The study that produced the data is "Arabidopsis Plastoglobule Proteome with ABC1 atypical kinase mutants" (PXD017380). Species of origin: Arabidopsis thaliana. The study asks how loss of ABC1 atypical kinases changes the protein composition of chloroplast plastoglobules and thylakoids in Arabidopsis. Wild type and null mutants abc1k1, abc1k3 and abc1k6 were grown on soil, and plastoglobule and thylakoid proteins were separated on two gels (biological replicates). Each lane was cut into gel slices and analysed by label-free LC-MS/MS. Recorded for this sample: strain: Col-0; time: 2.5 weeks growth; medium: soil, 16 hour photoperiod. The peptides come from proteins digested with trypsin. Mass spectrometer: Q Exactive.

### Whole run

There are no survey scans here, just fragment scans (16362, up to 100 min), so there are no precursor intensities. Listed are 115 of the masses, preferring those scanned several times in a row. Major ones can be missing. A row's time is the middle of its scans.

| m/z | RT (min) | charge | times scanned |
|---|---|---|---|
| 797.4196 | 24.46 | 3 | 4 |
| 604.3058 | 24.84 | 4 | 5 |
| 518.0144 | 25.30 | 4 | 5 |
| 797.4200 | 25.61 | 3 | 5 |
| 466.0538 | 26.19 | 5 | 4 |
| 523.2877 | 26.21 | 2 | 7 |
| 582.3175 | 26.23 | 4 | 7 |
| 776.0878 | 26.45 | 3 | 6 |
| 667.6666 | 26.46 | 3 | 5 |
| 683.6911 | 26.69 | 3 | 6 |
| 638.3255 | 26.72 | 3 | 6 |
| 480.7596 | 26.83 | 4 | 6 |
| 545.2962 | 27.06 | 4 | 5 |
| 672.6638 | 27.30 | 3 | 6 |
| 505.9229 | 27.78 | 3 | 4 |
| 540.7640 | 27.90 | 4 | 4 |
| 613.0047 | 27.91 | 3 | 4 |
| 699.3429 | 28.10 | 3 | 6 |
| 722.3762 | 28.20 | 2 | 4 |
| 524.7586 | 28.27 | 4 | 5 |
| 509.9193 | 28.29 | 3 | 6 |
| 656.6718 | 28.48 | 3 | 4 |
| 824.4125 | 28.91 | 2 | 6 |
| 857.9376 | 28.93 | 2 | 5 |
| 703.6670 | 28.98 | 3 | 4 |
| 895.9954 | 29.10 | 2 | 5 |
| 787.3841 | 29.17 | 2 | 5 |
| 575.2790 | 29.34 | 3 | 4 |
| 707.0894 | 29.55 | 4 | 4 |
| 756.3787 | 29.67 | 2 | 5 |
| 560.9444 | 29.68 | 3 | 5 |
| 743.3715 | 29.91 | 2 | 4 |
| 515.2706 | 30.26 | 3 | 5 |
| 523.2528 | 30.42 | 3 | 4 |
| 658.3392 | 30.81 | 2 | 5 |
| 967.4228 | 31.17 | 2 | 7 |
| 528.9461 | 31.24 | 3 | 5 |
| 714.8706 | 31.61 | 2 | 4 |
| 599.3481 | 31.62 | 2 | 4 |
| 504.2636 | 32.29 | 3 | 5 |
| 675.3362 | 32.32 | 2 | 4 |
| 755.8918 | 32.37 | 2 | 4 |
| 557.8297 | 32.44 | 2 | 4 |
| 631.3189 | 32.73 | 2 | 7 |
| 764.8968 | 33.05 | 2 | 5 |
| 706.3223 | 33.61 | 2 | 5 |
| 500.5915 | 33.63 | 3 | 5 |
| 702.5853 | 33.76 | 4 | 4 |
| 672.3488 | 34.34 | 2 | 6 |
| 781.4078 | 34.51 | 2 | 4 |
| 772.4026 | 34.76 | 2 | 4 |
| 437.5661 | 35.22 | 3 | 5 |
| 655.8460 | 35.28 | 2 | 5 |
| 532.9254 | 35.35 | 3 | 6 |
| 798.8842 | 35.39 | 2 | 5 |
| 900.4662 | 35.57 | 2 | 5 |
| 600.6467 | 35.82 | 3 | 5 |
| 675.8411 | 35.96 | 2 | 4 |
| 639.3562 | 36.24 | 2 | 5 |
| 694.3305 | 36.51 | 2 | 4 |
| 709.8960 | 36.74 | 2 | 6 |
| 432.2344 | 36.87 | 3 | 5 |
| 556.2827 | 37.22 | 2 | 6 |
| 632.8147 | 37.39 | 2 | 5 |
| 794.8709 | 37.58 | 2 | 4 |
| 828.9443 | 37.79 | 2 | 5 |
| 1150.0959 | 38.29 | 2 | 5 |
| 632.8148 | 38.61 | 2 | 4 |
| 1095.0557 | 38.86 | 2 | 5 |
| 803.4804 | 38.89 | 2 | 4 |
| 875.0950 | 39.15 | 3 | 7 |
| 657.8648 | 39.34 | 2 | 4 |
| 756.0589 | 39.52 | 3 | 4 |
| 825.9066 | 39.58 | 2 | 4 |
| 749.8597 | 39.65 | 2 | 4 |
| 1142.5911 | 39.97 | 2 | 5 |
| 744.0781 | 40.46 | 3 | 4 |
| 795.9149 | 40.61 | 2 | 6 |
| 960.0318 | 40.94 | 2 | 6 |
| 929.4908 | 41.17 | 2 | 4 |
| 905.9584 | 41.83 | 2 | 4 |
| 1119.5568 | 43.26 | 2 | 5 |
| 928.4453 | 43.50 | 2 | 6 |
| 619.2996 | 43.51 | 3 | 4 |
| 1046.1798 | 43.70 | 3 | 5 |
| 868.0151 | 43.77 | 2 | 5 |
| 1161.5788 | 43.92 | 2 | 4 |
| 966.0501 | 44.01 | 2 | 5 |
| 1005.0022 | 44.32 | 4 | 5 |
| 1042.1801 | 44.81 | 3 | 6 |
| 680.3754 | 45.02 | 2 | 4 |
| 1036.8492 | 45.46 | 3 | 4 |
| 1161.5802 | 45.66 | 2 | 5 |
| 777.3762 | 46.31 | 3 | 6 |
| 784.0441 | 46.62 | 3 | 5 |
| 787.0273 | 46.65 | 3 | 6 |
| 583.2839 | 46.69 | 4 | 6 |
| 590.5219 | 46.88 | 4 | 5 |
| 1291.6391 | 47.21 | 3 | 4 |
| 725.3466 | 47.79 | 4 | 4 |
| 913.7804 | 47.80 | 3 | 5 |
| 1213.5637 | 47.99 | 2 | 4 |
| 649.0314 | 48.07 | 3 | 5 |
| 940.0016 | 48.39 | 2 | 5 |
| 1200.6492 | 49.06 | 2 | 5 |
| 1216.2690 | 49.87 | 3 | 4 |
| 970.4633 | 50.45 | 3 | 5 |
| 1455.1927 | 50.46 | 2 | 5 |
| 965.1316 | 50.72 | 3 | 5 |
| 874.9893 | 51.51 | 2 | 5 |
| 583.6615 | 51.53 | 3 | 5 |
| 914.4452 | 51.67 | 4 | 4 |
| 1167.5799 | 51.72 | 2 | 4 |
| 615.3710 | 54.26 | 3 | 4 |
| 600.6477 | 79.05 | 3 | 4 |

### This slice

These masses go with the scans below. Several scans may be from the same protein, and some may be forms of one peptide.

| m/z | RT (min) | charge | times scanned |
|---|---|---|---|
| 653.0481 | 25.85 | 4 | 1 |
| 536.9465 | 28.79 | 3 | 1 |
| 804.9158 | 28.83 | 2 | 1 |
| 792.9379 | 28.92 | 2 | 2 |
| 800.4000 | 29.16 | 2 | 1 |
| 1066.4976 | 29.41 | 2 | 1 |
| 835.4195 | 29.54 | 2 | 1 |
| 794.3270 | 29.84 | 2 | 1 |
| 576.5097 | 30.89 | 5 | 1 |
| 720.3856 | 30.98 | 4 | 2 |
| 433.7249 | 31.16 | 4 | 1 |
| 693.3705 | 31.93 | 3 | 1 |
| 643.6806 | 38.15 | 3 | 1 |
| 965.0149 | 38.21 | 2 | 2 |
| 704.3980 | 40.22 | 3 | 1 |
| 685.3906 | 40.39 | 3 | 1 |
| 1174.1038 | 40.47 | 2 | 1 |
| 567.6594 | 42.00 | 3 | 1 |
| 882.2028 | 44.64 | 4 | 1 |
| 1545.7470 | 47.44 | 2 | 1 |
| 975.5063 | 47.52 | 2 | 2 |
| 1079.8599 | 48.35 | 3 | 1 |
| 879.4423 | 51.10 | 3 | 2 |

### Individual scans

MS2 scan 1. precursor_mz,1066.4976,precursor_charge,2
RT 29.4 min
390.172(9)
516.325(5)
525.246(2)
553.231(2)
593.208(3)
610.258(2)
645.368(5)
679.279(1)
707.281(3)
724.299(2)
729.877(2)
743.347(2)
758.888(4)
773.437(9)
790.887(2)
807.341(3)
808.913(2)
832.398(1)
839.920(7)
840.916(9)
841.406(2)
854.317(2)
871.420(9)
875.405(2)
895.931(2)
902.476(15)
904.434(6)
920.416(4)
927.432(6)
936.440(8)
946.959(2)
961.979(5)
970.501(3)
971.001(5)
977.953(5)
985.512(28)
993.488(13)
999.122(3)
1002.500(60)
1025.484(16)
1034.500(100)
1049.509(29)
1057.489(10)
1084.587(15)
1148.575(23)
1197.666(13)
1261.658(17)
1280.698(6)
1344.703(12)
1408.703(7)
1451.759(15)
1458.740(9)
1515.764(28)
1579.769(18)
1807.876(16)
Call: LM(ox)EYGNMLVM(diox)EQENVKR (prob. 50%); else LM(ox)EYGNM(diox)LVMEQENVKR (prob. 40%)
From: Ribulose bisphosphate carboxylase/oxygenase activase, chloroplastic (RCA, P10896)
Fragment matches for the leading candidate: 1034.500 precursor-64^2+, 1579.769 y13, 902.476 y7, 1057.489 precursor-18^2+, 390.172 b3, 773.437 y6, 936.440 y15^2+, 1408.703 y11, 904.434 b8-64, 927.432 y15-18^2+, 516.325 y4, 645.368 y5, 707.281 b6-17, 553.231 b4, 724.299 b6, 610.258 b5

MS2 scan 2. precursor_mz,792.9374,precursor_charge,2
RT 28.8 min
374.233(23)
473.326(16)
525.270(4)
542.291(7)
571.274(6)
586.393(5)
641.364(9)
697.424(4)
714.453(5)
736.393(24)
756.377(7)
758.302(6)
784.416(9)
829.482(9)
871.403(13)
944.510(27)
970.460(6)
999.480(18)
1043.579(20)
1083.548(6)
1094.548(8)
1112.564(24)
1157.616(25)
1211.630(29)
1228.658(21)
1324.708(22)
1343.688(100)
Call: LKDANVDDQIVLNK (prob. 99%)
From: Large ribosomal subunit protein bL21c (RPL21, P51412)
Fragment matches: 1343.688 y12, 1211.630 b11, 944.510 y8, 1157.616 y10, 1112.564 b10, 736.393 y13^2+, 1324.708 b12, 1228.658 y11, 1043.579 y9, 999.480 b9, 784.416 precursor-17^2+, 829.482 y7, 641.364 b6, 1094.548 b10-18, 542.291 b5, 714.453 y6, 586.393 y5, 525.270 b5-17, 697.424 y6-17

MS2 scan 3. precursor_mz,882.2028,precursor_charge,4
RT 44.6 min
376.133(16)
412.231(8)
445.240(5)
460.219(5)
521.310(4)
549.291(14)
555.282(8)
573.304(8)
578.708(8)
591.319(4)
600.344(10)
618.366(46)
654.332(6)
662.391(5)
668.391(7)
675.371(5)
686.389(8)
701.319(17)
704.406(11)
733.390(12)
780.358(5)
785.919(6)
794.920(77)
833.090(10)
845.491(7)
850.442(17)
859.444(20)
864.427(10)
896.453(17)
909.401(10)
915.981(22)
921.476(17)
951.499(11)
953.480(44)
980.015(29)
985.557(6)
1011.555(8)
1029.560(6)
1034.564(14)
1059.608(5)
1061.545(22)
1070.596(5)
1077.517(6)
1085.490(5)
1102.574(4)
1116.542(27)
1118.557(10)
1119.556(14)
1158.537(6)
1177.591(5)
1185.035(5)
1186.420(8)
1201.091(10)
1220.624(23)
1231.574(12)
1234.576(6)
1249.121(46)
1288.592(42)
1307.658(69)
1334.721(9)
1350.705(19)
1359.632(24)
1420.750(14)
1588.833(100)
Call: IQTFTLPDLPYDYGALEPAISGEIMQIHHQK (prob. 99%)
From: Superoxide dismutase [Mn] 1, mitochondrial (MSD1, O81235)
Fragment matches: 1588.833 y14, 794.920 y14^2+, 1307.658 y11, 1249.121 y22^2+, 980.015 y18^2+, 1220.624 y10, 1061.545 y19^2+, 915.981 y16^2+, 859.444 y15^2+, 701.319 int PDLPYD, 850.442 y15-18^2+, 921.476 y7, 1034.564 y8, 1420.750 y12, 549.291 y4, 951.499 y17^2+, 704.406 b6, 833.090 y22^3+, 686.389 b6-18, 573.304 y15^3+, 555.282 int PAISGE, 1011.555 b9-18, 412.231 y3, 1029.560 b9, 654.332 y11^2+, 785.919 y14-18^2+, 591.319 b5

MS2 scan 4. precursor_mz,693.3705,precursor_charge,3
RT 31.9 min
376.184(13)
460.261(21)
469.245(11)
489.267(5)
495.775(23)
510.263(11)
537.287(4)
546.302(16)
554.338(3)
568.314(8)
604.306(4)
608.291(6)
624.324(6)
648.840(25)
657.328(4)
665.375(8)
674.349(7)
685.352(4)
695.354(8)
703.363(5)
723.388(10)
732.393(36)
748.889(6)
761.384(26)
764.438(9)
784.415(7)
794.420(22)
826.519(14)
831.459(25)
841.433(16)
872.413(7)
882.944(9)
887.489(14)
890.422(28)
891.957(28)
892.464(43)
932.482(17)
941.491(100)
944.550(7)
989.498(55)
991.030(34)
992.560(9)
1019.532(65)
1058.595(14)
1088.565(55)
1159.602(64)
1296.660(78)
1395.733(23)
Call: PVVTNATVHAVVESQGLNDK (prob. 99%)
From: Large ribosomal subunit protein bL21c (RPL21, P51412)
Fragment matches: 941.491 y18^2+, 1296.660 y12, 1159.602 y11, 989.498 y9, 1088.565 y10, 892.464 y17^2+ M+1, 991.030 y19^2+, 891.957 y17^2+, 890.422 y8, 761.384 y7, 648.840 y12^2+, 495.775 b10^2+, 1395.733 y13, 460.261 b9^2+, 932.482 y18-18^2+, 841.433 y16^2+, 376.184 y3, 764.438 b8-18, 882.944 y17-18^2+, 665.375 b7-18, 784.415 y15^2+, 674.349 y6, 872.413 y8-18, 748.889 y14^2+, 489.267 y4, 657.328 y6-17

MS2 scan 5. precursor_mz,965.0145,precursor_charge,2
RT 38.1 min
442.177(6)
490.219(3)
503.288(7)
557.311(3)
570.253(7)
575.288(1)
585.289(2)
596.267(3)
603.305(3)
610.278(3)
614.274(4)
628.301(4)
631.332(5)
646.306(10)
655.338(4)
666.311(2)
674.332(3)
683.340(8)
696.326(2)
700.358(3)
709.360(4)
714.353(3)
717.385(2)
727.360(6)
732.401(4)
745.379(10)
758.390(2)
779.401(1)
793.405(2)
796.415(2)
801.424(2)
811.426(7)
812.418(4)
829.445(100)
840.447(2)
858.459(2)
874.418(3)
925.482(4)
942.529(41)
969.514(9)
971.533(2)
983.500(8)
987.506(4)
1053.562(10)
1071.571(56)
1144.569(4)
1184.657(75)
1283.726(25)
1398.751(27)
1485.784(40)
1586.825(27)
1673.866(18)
Call: AALSTSDVIELPTQDQLK (prob. 99%)
From: Protein HHL1, chloroplastic (HHL1, Q8LDL0)
Fragment matches: 829.445 y7, 1184.657 y10, 1071.571 y9, 942.529 y8, 1485.784 y13, 1398.751 y12, 1586.825 y14, 1283.726 y11, 1673.866 y15, 1053.562 y9-18, 646.306 b7, 745.379 b8, 683.340 int PTQDQL, 503.288 y4, 570.253 int PTQDQ, 727.360 b8-18, 628.301 b7-18, 987.506 b10, 812.418 y7-17, 840.447 b9-18, 858.459 b9, 717.385 a8

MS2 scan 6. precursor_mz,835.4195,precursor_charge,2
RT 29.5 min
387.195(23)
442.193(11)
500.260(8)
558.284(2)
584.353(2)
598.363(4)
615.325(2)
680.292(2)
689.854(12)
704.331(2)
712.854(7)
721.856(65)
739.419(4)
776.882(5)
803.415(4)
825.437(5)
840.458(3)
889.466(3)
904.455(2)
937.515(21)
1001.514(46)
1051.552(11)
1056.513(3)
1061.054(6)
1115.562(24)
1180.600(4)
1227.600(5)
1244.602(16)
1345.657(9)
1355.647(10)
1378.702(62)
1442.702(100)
Call: VQPTENPTGM(ox)VLPDR (prob. 99%)
From: Ras-related protein RABF2b (RABF2B, Q9SN68)
Fragment matches: 1442.702 y13, 721.856 y13^2+, 1378.702 y13-64, 1001.514 y9, 1115.562 y10, 937.515 y9-64, 1244.602 y11, 689.854 y13-64^2+, 442.193 int PTEN, 1345.657 y12, 712.854 y13-18^2+, 776.882 y14-18^2+, 803.415 y7, 1180.600 y11-64, 739.419 y7-64, 840.458 y8-64, 904.455 y8, 558.284 y10^2+, 615.325 int PTGM(ox)VL

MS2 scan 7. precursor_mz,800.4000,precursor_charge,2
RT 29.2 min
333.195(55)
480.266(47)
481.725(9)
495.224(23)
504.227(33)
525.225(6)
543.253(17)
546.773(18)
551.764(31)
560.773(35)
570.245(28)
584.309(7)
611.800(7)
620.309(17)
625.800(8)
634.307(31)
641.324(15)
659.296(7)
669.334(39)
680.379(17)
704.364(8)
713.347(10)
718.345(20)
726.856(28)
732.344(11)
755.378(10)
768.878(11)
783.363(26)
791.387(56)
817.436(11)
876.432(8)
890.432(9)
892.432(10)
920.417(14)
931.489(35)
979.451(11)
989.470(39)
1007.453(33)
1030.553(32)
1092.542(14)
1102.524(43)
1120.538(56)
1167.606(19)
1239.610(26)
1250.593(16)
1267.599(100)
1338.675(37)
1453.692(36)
Call: FNGGGHVNHSIFWK (prob. 99%)
From: Superoxide dismutase [Mn] 1, mitochondrial (MSD1, O81235)
Fragment matches: 1267.599 b12, 791.387 precursor-18^2+, 1120.538 b11, 333.195 y2, 480.266 y3, 1102.524 b11-18, 1338.675 y12, 1453.692 b13, 560.773 b11^2+, 931.489 y7, 1007.453 b10, 504.227 b10^2+, 1030.553 y8, 551.764 b11-18^2+, 634.307 b12^2+, 726.856 y13^2+, 570.245 b6, 783.363 b8, 1239.610 a12, 495.224 b10-18^2+, 718.345 b13-18^2+, 1167.606 y9, 680.379 y5, 1250.593 b12-17, 641.324 y11^2+, 920.417 b9, 1092.542 a11, 979.451 a10, 817.436 y6, 625.800 b12-17^2+, 584.309 y9^2+

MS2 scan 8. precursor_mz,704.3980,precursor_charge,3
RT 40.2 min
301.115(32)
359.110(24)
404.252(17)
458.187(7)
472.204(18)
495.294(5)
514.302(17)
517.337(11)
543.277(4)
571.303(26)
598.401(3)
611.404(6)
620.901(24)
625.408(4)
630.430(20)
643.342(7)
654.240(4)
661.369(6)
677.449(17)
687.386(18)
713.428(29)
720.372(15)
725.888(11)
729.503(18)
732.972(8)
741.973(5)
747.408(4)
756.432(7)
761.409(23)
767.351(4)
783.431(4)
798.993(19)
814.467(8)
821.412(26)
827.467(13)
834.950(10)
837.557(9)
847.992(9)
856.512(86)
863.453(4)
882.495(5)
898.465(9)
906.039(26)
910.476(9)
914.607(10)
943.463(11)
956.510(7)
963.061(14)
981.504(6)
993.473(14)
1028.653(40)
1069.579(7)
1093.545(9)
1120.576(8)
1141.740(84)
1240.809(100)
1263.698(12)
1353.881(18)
Call: DANVDDQIVLNK(cam)VLLVGTK (prob. 75%)
From: Large ribosomal subunit protein bL21c (RPL21, P51412), if the peptide is right
Fragment matches: 1240.809 y11, 856.512 y15^2+, 1141.740 y10, 1028.653 y9, 301.115 b3, 906.039 y16^2+, 620.901 y11^2+, 630.430 y6, 798.993 y14^2+, 1353.881 y12, 472.204 int DDQI, 404.252 y4, 677.449 y12^2+, 963.061 y17^2+, 517.337 y5, 914.607 y8, 847.992 y15-17^2+, 732.972 y13-17^2+, 458.187 int VDDQ

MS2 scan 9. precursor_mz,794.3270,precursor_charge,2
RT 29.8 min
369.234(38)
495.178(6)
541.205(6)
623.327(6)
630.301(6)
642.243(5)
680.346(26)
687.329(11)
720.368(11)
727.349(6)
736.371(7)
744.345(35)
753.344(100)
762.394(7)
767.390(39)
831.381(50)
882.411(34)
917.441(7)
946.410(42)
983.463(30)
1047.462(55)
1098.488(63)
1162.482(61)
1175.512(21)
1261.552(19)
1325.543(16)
Call: DFYDTDSGGNM(ox)PPR (prob. 99%)
From: Nucleusenvelope protein (At2g43630, Q8VYY8)
Fragment matches: 1098.488 y11-64, 1162.482 y11, 1047.462 y10, 831.381 y8, 946.410 y9, 744.345 y7, 882.411 y9-64, 983.463 y10-64, 680.346 y7-64, 1261.552 y12-64, 1325.543 y12, 687.329 y6, 630.301 y5, 623.327 y6-64, 642.243 b5

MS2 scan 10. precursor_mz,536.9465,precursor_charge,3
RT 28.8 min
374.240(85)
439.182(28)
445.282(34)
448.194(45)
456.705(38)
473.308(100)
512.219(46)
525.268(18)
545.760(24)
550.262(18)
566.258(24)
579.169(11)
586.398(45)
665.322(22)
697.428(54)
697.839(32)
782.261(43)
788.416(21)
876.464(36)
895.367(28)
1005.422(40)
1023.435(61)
Call: LKDANVDDQIVLNK with an aluminium ion in place of three protons (+23.958 Da); the site is not settled (prob. 40%)
From: Large ribosomal subunit protein bL21c (RPL21, P51412), if the peptide is right
Fragment matches: 473.308 y4, 374.240 y3, 1023.435 b9, 697.428 y6-17, 512.219 b9^2+, 586.398 y5, 448.194 b8^2+, 1005.422 b9-18, 895.367 b8, 439.182 b8-18^2+, 566.258 b5, 665.322 b6

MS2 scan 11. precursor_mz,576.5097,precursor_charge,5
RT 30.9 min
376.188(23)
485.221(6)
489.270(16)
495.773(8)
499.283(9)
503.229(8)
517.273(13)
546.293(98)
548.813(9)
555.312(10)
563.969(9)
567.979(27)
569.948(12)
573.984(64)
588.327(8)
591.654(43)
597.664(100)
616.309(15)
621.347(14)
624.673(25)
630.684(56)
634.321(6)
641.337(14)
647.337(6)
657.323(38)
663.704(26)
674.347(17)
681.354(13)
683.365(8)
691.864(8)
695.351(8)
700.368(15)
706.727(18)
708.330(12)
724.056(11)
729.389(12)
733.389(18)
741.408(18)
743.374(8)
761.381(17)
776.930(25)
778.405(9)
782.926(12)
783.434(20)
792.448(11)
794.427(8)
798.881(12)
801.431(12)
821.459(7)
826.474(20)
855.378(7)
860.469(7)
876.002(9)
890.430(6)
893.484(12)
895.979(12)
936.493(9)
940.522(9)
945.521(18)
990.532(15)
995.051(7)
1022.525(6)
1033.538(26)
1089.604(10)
Compared with scan 4, this peptide measures about 800.42 Da heavier. The peaks in common include that scan's y3, y4, y6, y7 and y8. Moved by the same mass, divided by the ion's charge: that scan's b9^2+ to 860.469 (b16^2+ here), b10^2+ to 895.979 (b17^2+ here).
Call: THTYIGKPVVTNATVHAVVESQGLNDK (prob. 99%)
From: Large ribosomal subunit protein bL21c (RPL21, P51412)
Fragment matches: 597.664 b17^3+, 546.293 y5, 573.984 b16^3+, 630.684 b18^3+, 657.323 y6-17, 663.704 b19^3+, 376.188 y3, 783.434 b15-17^2+, 706.727 b20^3+, 945.521 b18^2+, 733.389 b14-18^2+, 674.347 y6, 761.381 y7, 489.270 y4, 616.309 b5, 801.431 b7, 895.979 b17^2+, 782.926 b15-18^2+, 548.813 b10^2+, 936.493 b18-18^2+, 778.405 b22^3+, 499.283 b9^2+, 503.229 b4, 743.374 y7-18, 691.864 b13^2+, 683.365 b13-17^2+, 860.469 b16^2+, 995.051 b19^2+, 485.221 b4-18, 890.430 y8

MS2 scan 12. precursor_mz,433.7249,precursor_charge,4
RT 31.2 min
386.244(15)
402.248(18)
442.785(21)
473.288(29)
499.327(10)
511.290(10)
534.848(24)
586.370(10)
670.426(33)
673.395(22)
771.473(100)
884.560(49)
Call: none found

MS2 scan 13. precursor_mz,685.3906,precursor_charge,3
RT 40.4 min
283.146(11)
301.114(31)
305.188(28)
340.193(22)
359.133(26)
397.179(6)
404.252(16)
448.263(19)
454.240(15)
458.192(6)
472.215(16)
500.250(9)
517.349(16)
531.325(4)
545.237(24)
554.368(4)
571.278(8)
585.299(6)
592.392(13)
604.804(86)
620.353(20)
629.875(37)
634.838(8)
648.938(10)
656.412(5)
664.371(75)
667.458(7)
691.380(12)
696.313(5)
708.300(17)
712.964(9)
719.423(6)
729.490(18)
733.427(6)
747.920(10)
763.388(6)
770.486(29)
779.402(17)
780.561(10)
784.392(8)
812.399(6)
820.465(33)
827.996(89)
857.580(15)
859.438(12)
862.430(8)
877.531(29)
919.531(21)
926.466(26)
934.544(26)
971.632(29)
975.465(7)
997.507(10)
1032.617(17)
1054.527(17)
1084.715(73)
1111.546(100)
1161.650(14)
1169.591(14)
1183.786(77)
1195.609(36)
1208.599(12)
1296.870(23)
Call: DANVDDQIVLNKVLLVGTK (prob. 99%)
From: Large ribosomal subunit protein bL21c (RPL21, P51412)
Fragment matches: 827.996 y15^2+, 1183.786 y11, 1084.715 y10, 301.114 b3, 971.632 y9, 770.486 y14^2+, 877.531 y16^2+, 305.188 y3, 934.544 y17^2+, 1296.870 y12, 729.490 y7, 404.252 y4, 857.580 y8, 592.392 y11^2+, 648.938 y12^2+, 712.964 y13^2+, 458.192 int VDDQ
Probably mixed in: YPGGAFDPLGYSK [z=2] - 664.371 y6, 708.300 b7, 779.402 y7, 926.466 y8, 975.465 b10, 997.507 y9, 1054.527 y10, 1111.546 y11, 1208.599 y12

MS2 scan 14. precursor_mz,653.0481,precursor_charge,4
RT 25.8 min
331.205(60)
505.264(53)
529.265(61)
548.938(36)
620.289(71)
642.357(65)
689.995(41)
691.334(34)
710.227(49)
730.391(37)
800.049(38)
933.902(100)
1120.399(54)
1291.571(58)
Call: GKEDVITGEEEEKEEESADSSPSK (prob. 90%)
From: hypothetical protein (AT9943_LOCUS2294, A0A7G2DYD9)
Fragment matches: 933.902 y17^2+, 620.289 y6, 642.357 b6, 529.265 b5, 331.205 y3, 505.264 y5, 691.334 y7

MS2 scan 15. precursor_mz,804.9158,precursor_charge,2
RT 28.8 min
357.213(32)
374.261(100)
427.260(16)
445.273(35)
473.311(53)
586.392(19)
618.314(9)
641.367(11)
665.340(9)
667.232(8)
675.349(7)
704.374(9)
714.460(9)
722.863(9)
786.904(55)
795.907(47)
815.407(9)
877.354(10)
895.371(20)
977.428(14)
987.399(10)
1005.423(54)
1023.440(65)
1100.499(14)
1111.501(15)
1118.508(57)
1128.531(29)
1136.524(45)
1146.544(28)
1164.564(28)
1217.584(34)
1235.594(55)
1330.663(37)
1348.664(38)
Relative to scan 2, the neutral mass is about 23.96 Da heavier. Recurring here: that scan's b6, y5 and y6. Moved by the same mass: scan 2's b9 to 1023.440, b10 to 1136.524, b11 to 1235.594, b12 to 1348.664.
Call: LKDANVDDQIVLNK and an aluminium ion in place of three protons (+23.958 Da), position not fixed by the fragments (prob. 90%)
From: Large ribosomal subunit protein bL21c (RPL21, P51412)
Fragment matches: 1023.440 b9, 1118.508 b10-18, 1235.594 b11, 1005.423 b9-18, 473.311 y4, 795.907 precursor-18^2+, 1136.524 b10, 1348.664 b12, 1330.663 b12-18, 1217.584 b11-18, 357.213 b3, 1164.564 y10-17, 895.371 b8, 586.392 y5, 641.367 b6, 877.354 b8-18, 714.460 y6, 722.863 b13-18^2+

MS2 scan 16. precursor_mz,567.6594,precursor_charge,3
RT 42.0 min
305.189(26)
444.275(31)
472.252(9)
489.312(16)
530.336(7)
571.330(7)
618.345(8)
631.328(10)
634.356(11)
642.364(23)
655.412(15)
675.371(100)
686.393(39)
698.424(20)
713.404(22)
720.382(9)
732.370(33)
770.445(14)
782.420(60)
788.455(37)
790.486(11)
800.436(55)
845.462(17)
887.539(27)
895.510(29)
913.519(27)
Call: VAMIGVAASLLGEALTGK (prob. 75%)
Fragment matches: 675.371 y7, 782.420 b9-18, 800.436 b9, 788.455 y8, 895.510 b10-18, 913.519 b10, 642.364 b7, 713.404 b8, 489.312 y5, 770.445 y8-18, 618.345 y6, 571.330 b6

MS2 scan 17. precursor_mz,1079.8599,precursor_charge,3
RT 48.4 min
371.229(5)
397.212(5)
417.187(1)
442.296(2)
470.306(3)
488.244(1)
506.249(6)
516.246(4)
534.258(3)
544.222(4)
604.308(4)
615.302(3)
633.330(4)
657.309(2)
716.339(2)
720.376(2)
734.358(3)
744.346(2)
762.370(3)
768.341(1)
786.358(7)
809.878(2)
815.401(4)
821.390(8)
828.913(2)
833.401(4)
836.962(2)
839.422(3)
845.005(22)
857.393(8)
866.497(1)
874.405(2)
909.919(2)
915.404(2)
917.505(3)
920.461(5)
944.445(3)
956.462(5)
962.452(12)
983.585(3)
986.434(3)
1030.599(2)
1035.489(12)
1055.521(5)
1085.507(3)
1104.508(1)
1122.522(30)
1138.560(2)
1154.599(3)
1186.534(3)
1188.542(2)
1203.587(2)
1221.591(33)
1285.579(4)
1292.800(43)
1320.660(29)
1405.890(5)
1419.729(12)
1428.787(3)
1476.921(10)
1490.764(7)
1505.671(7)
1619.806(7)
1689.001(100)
Call: FAESVVEAEPETTDIEAVVVSDVSEVTEEK (prob. 99%)
From: Large ribosomal subunit protein bL21c (RPL21, P51412)
Fragment matches: 1221.591 y11, 1122.522 y10, 1320.660 y12, 962.452 b9, 1419.729 y13, 1035.489 y9, 821.390 y7, 1505.671 b14, 1619.806 y15, 1490.764 y14, 506.249 y4, 920.461 y8, 833.401 b8, 516.246 b5-18, 815.401 b8-18, 633.330 b6, 534.258 b5, 944.445 b9-18, 762.370 b7, 734.358 y6, 1203.587 y11-18, 1188.542 b11, 1138.560 y21^2+, 657.309 int PETTDI, 1104.508 y10-18
Probably mixed in: IVTGVPDAIPVIGSPLVELLR [z=2] - 371.229 b4, 866.497 b9, 1292.800 y12, 1405.890 y13, 1476.921 y14, 1689.001 y16

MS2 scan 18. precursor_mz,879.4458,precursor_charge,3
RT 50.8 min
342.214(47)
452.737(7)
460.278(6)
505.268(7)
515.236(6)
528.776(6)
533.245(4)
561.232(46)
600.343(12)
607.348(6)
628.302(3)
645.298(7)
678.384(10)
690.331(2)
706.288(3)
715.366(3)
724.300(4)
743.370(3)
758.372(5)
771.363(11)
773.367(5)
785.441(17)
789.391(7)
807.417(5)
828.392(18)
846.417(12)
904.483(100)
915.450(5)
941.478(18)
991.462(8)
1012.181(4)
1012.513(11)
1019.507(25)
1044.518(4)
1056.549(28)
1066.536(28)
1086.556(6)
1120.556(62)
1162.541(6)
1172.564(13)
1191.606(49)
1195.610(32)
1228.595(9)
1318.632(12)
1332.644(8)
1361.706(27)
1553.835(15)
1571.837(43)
Call: unknown

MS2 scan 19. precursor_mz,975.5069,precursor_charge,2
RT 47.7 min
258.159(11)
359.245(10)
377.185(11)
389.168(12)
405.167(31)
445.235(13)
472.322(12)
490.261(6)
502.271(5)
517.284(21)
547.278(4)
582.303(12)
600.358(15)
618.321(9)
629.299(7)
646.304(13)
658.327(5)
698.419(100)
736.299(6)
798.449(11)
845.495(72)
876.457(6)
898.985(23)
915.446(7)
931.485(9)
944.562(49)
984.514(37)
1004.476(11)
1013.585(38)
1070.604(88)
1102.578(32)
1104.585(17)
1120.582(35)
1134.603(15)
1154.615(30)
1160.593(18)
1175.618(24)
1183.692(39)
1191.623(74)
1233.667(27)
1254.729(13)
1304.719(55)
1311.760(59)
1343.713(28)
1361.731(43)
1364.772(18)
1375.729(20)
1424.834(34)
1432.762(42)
Call: WAM(ox)LGALSC(cam)VFPELLAR (prob. 65%); else W(ox)AMLGALSC(cam)VFPELLAR (prob. 10%)
Fragment matches for the leading candidate: 698.419 y6, 1191.623 y10, 845.495 y7, 1304.719 y11, 944.562 y8, 1432.762 y13, 405.167 b3, 1375.729 y12, 1104.585 y9, 646.304 b6, 472.322 y4, 582.303 b6-64, 359.245 y3

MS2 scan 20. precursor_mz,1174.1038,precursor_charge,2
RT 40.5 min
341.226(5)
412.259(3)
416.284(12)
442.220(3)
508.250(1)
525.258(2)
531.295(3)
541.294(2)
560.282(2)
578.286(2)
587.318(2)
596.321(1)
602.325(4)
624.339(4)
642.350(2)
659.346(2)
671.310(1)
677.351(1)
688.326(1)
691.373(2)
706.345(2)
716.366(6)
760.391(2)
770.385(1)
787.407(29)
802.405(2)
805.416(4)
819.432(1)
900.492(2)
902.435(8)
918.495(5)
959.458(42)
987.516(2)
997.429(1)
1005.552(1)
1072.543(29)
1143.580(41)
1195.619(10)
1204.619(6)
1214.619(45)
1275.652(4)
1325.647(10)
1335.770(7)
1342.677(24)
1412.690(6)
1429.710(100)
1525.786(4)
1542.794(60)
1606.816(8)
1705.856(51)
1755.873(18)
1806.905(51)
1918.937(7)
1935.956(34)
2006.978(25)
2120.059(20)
Call: VQLAETYLSQAALGDANADAIGR (prob. 99%)
From: Ribulose bisphosphate carboxylase/oxygenase activase, chloroplastic (RCA, P10896)
Fragment matches: 1429.710 y15, 1542.794 y16, 1806.905 y18, 1705.856 y17, 1214.619 y13, 959.458 y10, 1143.580 y12, 1935.956 y19, 1072.543 y11, 787.407 y8, 2006.978 y20, 1342.677 y14, 2120.059 y21, 1325.647 y14-17, 902.435 y9, 1918.937 y19-17, 1412.690 y15-17, 716.366 y7, 1204.619 b11, 918.495 b8, 1525.786 y16-17, 805.416 b7, 602.325 y6, 1275.652 b12, 624.339 b6-18, 531.295 y5, 412.259 b4, 987.516 b9-18, 900.492 b8-18, 541.294 b5, 706.345 y15-18^2+, 642.350 b6, 770.385 y8-17

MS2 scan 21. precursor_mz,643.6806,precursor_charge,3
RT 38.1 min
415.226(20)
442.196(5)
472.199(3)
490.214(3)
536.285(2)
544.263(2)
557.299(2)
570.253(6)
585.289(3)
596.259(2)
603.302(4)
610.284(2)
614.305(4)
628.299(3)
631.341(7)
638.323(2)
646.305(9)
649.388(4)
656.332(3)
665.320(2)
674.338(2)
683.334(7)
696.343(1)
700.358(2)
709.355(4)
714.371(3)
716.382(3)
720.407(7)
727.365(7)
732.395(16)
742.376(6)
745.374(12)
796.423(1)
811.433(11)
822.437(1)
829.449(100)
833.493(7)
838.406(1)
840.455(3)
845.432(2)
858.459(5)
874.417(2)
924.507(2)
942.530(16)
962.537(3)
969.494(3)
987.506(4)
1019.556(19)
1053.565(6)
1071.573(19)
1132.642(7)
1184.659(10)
The same neutral mass as scan 5, in a different charge state and at about the same time. The peaks in common include scan 5's b7, b8, b9, b10, y7, y8, y9 and y10.
Call: AALSTSDVIELPTQDQLK (prob. 90%)
From: Protein HHL1, chloroplastic (HHL1, Q8LDL0)
Fragment matches: 829.449 y7, 415.226 y7^2+, 1071.573 y9, 732.395 y6, 942.530 y8, 745.374 b8, 811.433 y7-18, 1184.659 y10, 646.305 b7, 683.334 int PTQDQL, 631.341 y5, 727.365 b8-18, 1053.565 y9-18, 570.253 int PTQDQ, 442.196 int PTQD, 858.459 b9, 987.506 b10, 628.299 b7-18, 840.455 b9-18, 969.494 b10-18, 714.371 y6-18, 536.285 y9^2+, 924.507 y8-18
Probably mixed in: GPLGELALTYPR [z=2] - 720.407 y6, 833.493 y7, 962.537 y8, 1019.556 y9, 1132.642 y10

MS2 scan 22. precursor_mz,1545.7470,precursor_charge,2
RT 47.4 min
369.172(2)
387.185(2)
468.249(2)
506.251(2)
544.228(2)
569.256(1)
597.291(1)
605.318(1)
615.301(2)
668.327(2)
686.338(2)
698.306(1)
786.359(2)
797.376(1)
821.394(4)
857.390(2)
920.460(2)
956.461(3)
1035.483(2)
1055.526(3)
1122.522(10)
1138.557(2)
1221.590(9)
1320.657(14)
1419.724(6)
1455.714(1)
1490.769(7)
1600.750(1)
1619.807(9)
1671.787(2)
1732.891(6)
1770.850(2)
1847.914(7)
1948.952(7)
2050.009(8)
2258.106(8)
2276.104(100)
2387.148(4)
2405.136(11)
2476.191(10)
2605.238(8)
Against scan 17, this peptide measures about 147.08 Da lighter. Recurring here: scan 17's y9, y10, y11, y12, y13, y14, y15 and y21^2+. Moved by the same mass: that scan's b5 to 387.185 (b4 here), b7 to 615.301 (b6 here), b8 to 686.338 (b7 here).
Call: AESVVEAEPETTDIEAVVVSDVSEVTEEK (prob. 99%)
From: Large ribosomal subunit protein bL21c (RPL21, P51412)
Fragment matches: 2276.104 y21, 1320.657 y12, 2405.136 y22, 2476.191 y23, 1122.522 y10, 1221.590 y11, 1619.807 y15, 2050.009 y19, 2605.238 y24, 2258.106 y21-18, 1948.952 y18, 1847.914 y17, 1490.769 y14, 1732.891 y16, 1419.724 y13, 2387.148 y22-18, 821.394 y7, 1035.483 y9, 1770.850 b17, 506.251 y4, 686.338 b7, 920.460 y8, 369.172 b4-18, 615.301 b6, 387.185 b4, 1671.787 b16, 668.327 b7-18, 544.228 int PETTD, 468.249 b5-18, 1138.557 y21^2+, 597.291 b6-18, 1600.750 b15, 797.376 b8-18, 605.318 y5

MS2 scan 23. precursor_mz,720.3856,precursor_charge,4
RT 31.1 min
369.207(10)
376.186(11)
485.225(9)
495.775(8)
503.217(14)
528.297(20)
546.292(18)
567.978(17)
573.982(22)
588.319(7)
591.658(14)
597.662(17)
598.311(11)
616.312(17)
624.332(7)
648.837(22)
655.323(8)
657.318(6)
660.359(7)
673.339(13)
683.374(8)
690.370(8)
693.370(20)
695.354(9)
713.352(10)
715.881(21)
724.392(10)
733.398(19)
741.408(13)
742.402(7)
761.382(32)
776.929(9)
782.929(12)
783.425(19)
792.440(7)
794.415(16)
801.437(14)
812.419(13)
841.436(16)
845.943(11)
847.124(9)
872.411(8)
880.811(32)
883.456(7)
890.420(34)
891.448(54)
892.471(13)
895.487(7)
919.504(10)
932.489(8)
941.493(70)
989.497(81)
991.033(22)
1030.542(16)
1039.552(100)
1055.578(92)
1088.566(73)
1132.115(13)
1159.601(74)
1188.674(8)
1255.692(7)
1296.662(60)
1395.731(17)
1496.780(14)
The same neutral mass as scan 11, at another charge and at about the same time. Shared peaks include scan 11's b5, b7, b16^3+, b17^3+, y3, y5, y7 and y8.
Call: THTYIGKPVVTNATVHAVVESQGLNDK (prob. 98%)
From: Large ribosomal subunit protein bL21c (RPL21, P51412)
Fragment matches: 1039.552 y20^2+, 989.497 y9, 1159.601 y11, 1088.566 y10, 941.493 y18^2+, 1296.662 y12, 890.420 y8, 880.811 y25^3+, 761.382 y7, 991.033 y19^2+, 573.982 b16^3+, 648.837 y12^2+, 715.881 precursor-18^4+, 693.370 y20^3+, 528.297 b15^3+, 733.398 b14-18^2+, 783.425 b7-18, 546.292 y5, 1395.731 y13, 616.312 b5, 597.662 b17^3+, 841.436 y16^2+, 1030.542 y20-18^2+, 1496.780 y14, 801.437 b7, 673.339 b6, 1132.115 y22^2+, 782.929 b15-18^2+, 376.186 y3, 598.311 b5-18, 847.124 y24^3+, 485.225 b4-18, 932.489 y18-18^2+, 872.411 y8-18, 655.323 b6-18, 683.374 b13-17^2+, 588.319 a5, 742.402 b14^2+, 883.456 y17-17^2+, 657.318 y6-17

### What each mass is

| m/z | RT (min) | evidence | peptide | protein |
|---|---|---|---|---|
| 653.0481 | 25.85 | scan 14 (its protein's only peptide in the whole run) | GKEDVITGEEEEKEEESADSSPSK | hypothetical protein (A0A7G2DYD9) (rests on one peptide) |
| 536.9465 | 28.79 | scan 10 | LKDANVDDQIVLNK with an aluminium ion in place of three protons (+23.958 Da) (unlocalised) (only a guess) | RPL21, if the peptide is right |
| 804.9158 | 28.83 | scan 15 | LKDANVDDQIVLNK and an aluminium ion in place of three protons (+23.958 Da), position not fixed by the fragments | RPL21 |
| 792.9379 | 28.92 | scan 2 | LKDANVDDQIVLNK | RPL21 |
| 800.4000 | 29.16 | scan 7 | FNGGGHVNHSIFWK | MSD1 |
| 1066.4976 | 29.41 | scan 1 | LM(ox)EYGNMLVM(diox)EQENVKR (site uncertain) | RCA |
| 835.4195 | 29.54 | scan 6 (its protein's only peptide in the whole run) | VQPTENPTGM(ox)VLPDR | RABF2B (rests on one peptide) |
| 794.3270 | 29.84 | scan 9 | DFYDTDSGGNM(ox)PPR | Nucleusenvelope protein (Q8VYY8) |
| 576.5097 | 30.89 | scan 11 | THTYIGKPVVTNATVHAVVESQGLNDK | RPL21 |
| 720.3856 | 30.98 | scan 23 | THTYIGKPVVTNATVHAVVESQGLNDK | RPL21 |
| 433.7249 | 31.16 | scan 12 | unlabelled | - |
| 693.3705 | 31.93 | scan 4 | PVVTNATVHAVVESQGLNDK | RPL21 |
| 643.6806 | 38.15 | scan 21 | AALSTSDVIELPTQDQLK | HHL1 |
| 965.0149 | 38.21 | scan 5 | AALSTSDVIELPTQDQLK | HHL1 |
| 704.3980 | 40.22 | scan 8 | DANVDDQIVLNK(cam)VLLVGTK (uncertain) | RPL21, if the peptide is right |
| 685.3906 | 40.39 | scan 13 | DANVDDQIVLNKVLLVGTK | RPL21 |
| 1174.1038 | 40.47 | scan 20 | VQLAETYLSQAALGDANADAIGR | RCA |
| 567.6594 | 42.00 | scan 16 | VAMIGVAASLLGEALTGK (uncertain) | - |
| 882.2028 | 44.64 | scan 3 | IQTFTLPDLPYDYGALEPAISGEIMQIHHQK | MSD1 |
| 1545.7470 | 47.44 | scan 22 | AESVVEAEPETTDIEAVVVSDVSEVTEEK | RPL21 |
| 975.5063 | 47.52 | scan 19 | WAM(ox)LGALSC(cam)VFPELLAR (uncertain) | - |
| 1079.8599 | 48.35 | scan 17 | FAESVVEAEPETTDIEAVVVSDVSEVTEEK | RPL21 |
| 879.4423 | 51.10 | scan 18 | unlabelled | - |

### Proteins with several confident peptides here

- Scans 1 and 20: 2 peptides of Ribulose bisphosphate carboxylase/oxygenase activase, chloroplastic (RCA, P10896). These scans cover residues 393-432 of its 474 residues.
- Scans 2, 4, 11, 13, 15, 17, 22 and 23: 6 peptides of Large ribosomal subunit protein bL21c (RPL21, P51412). These scans cover residues 65-94 and 124-171 of its 220 residues. Scans 8 and 10 may belong here too.
- Scans 3 and 7: 2 peptides of Superoxide dismutase [Mn] 1, mitochondrial (MSD1, O81235). These scans cover residues 28-58 and 95-108 of its 231 residues.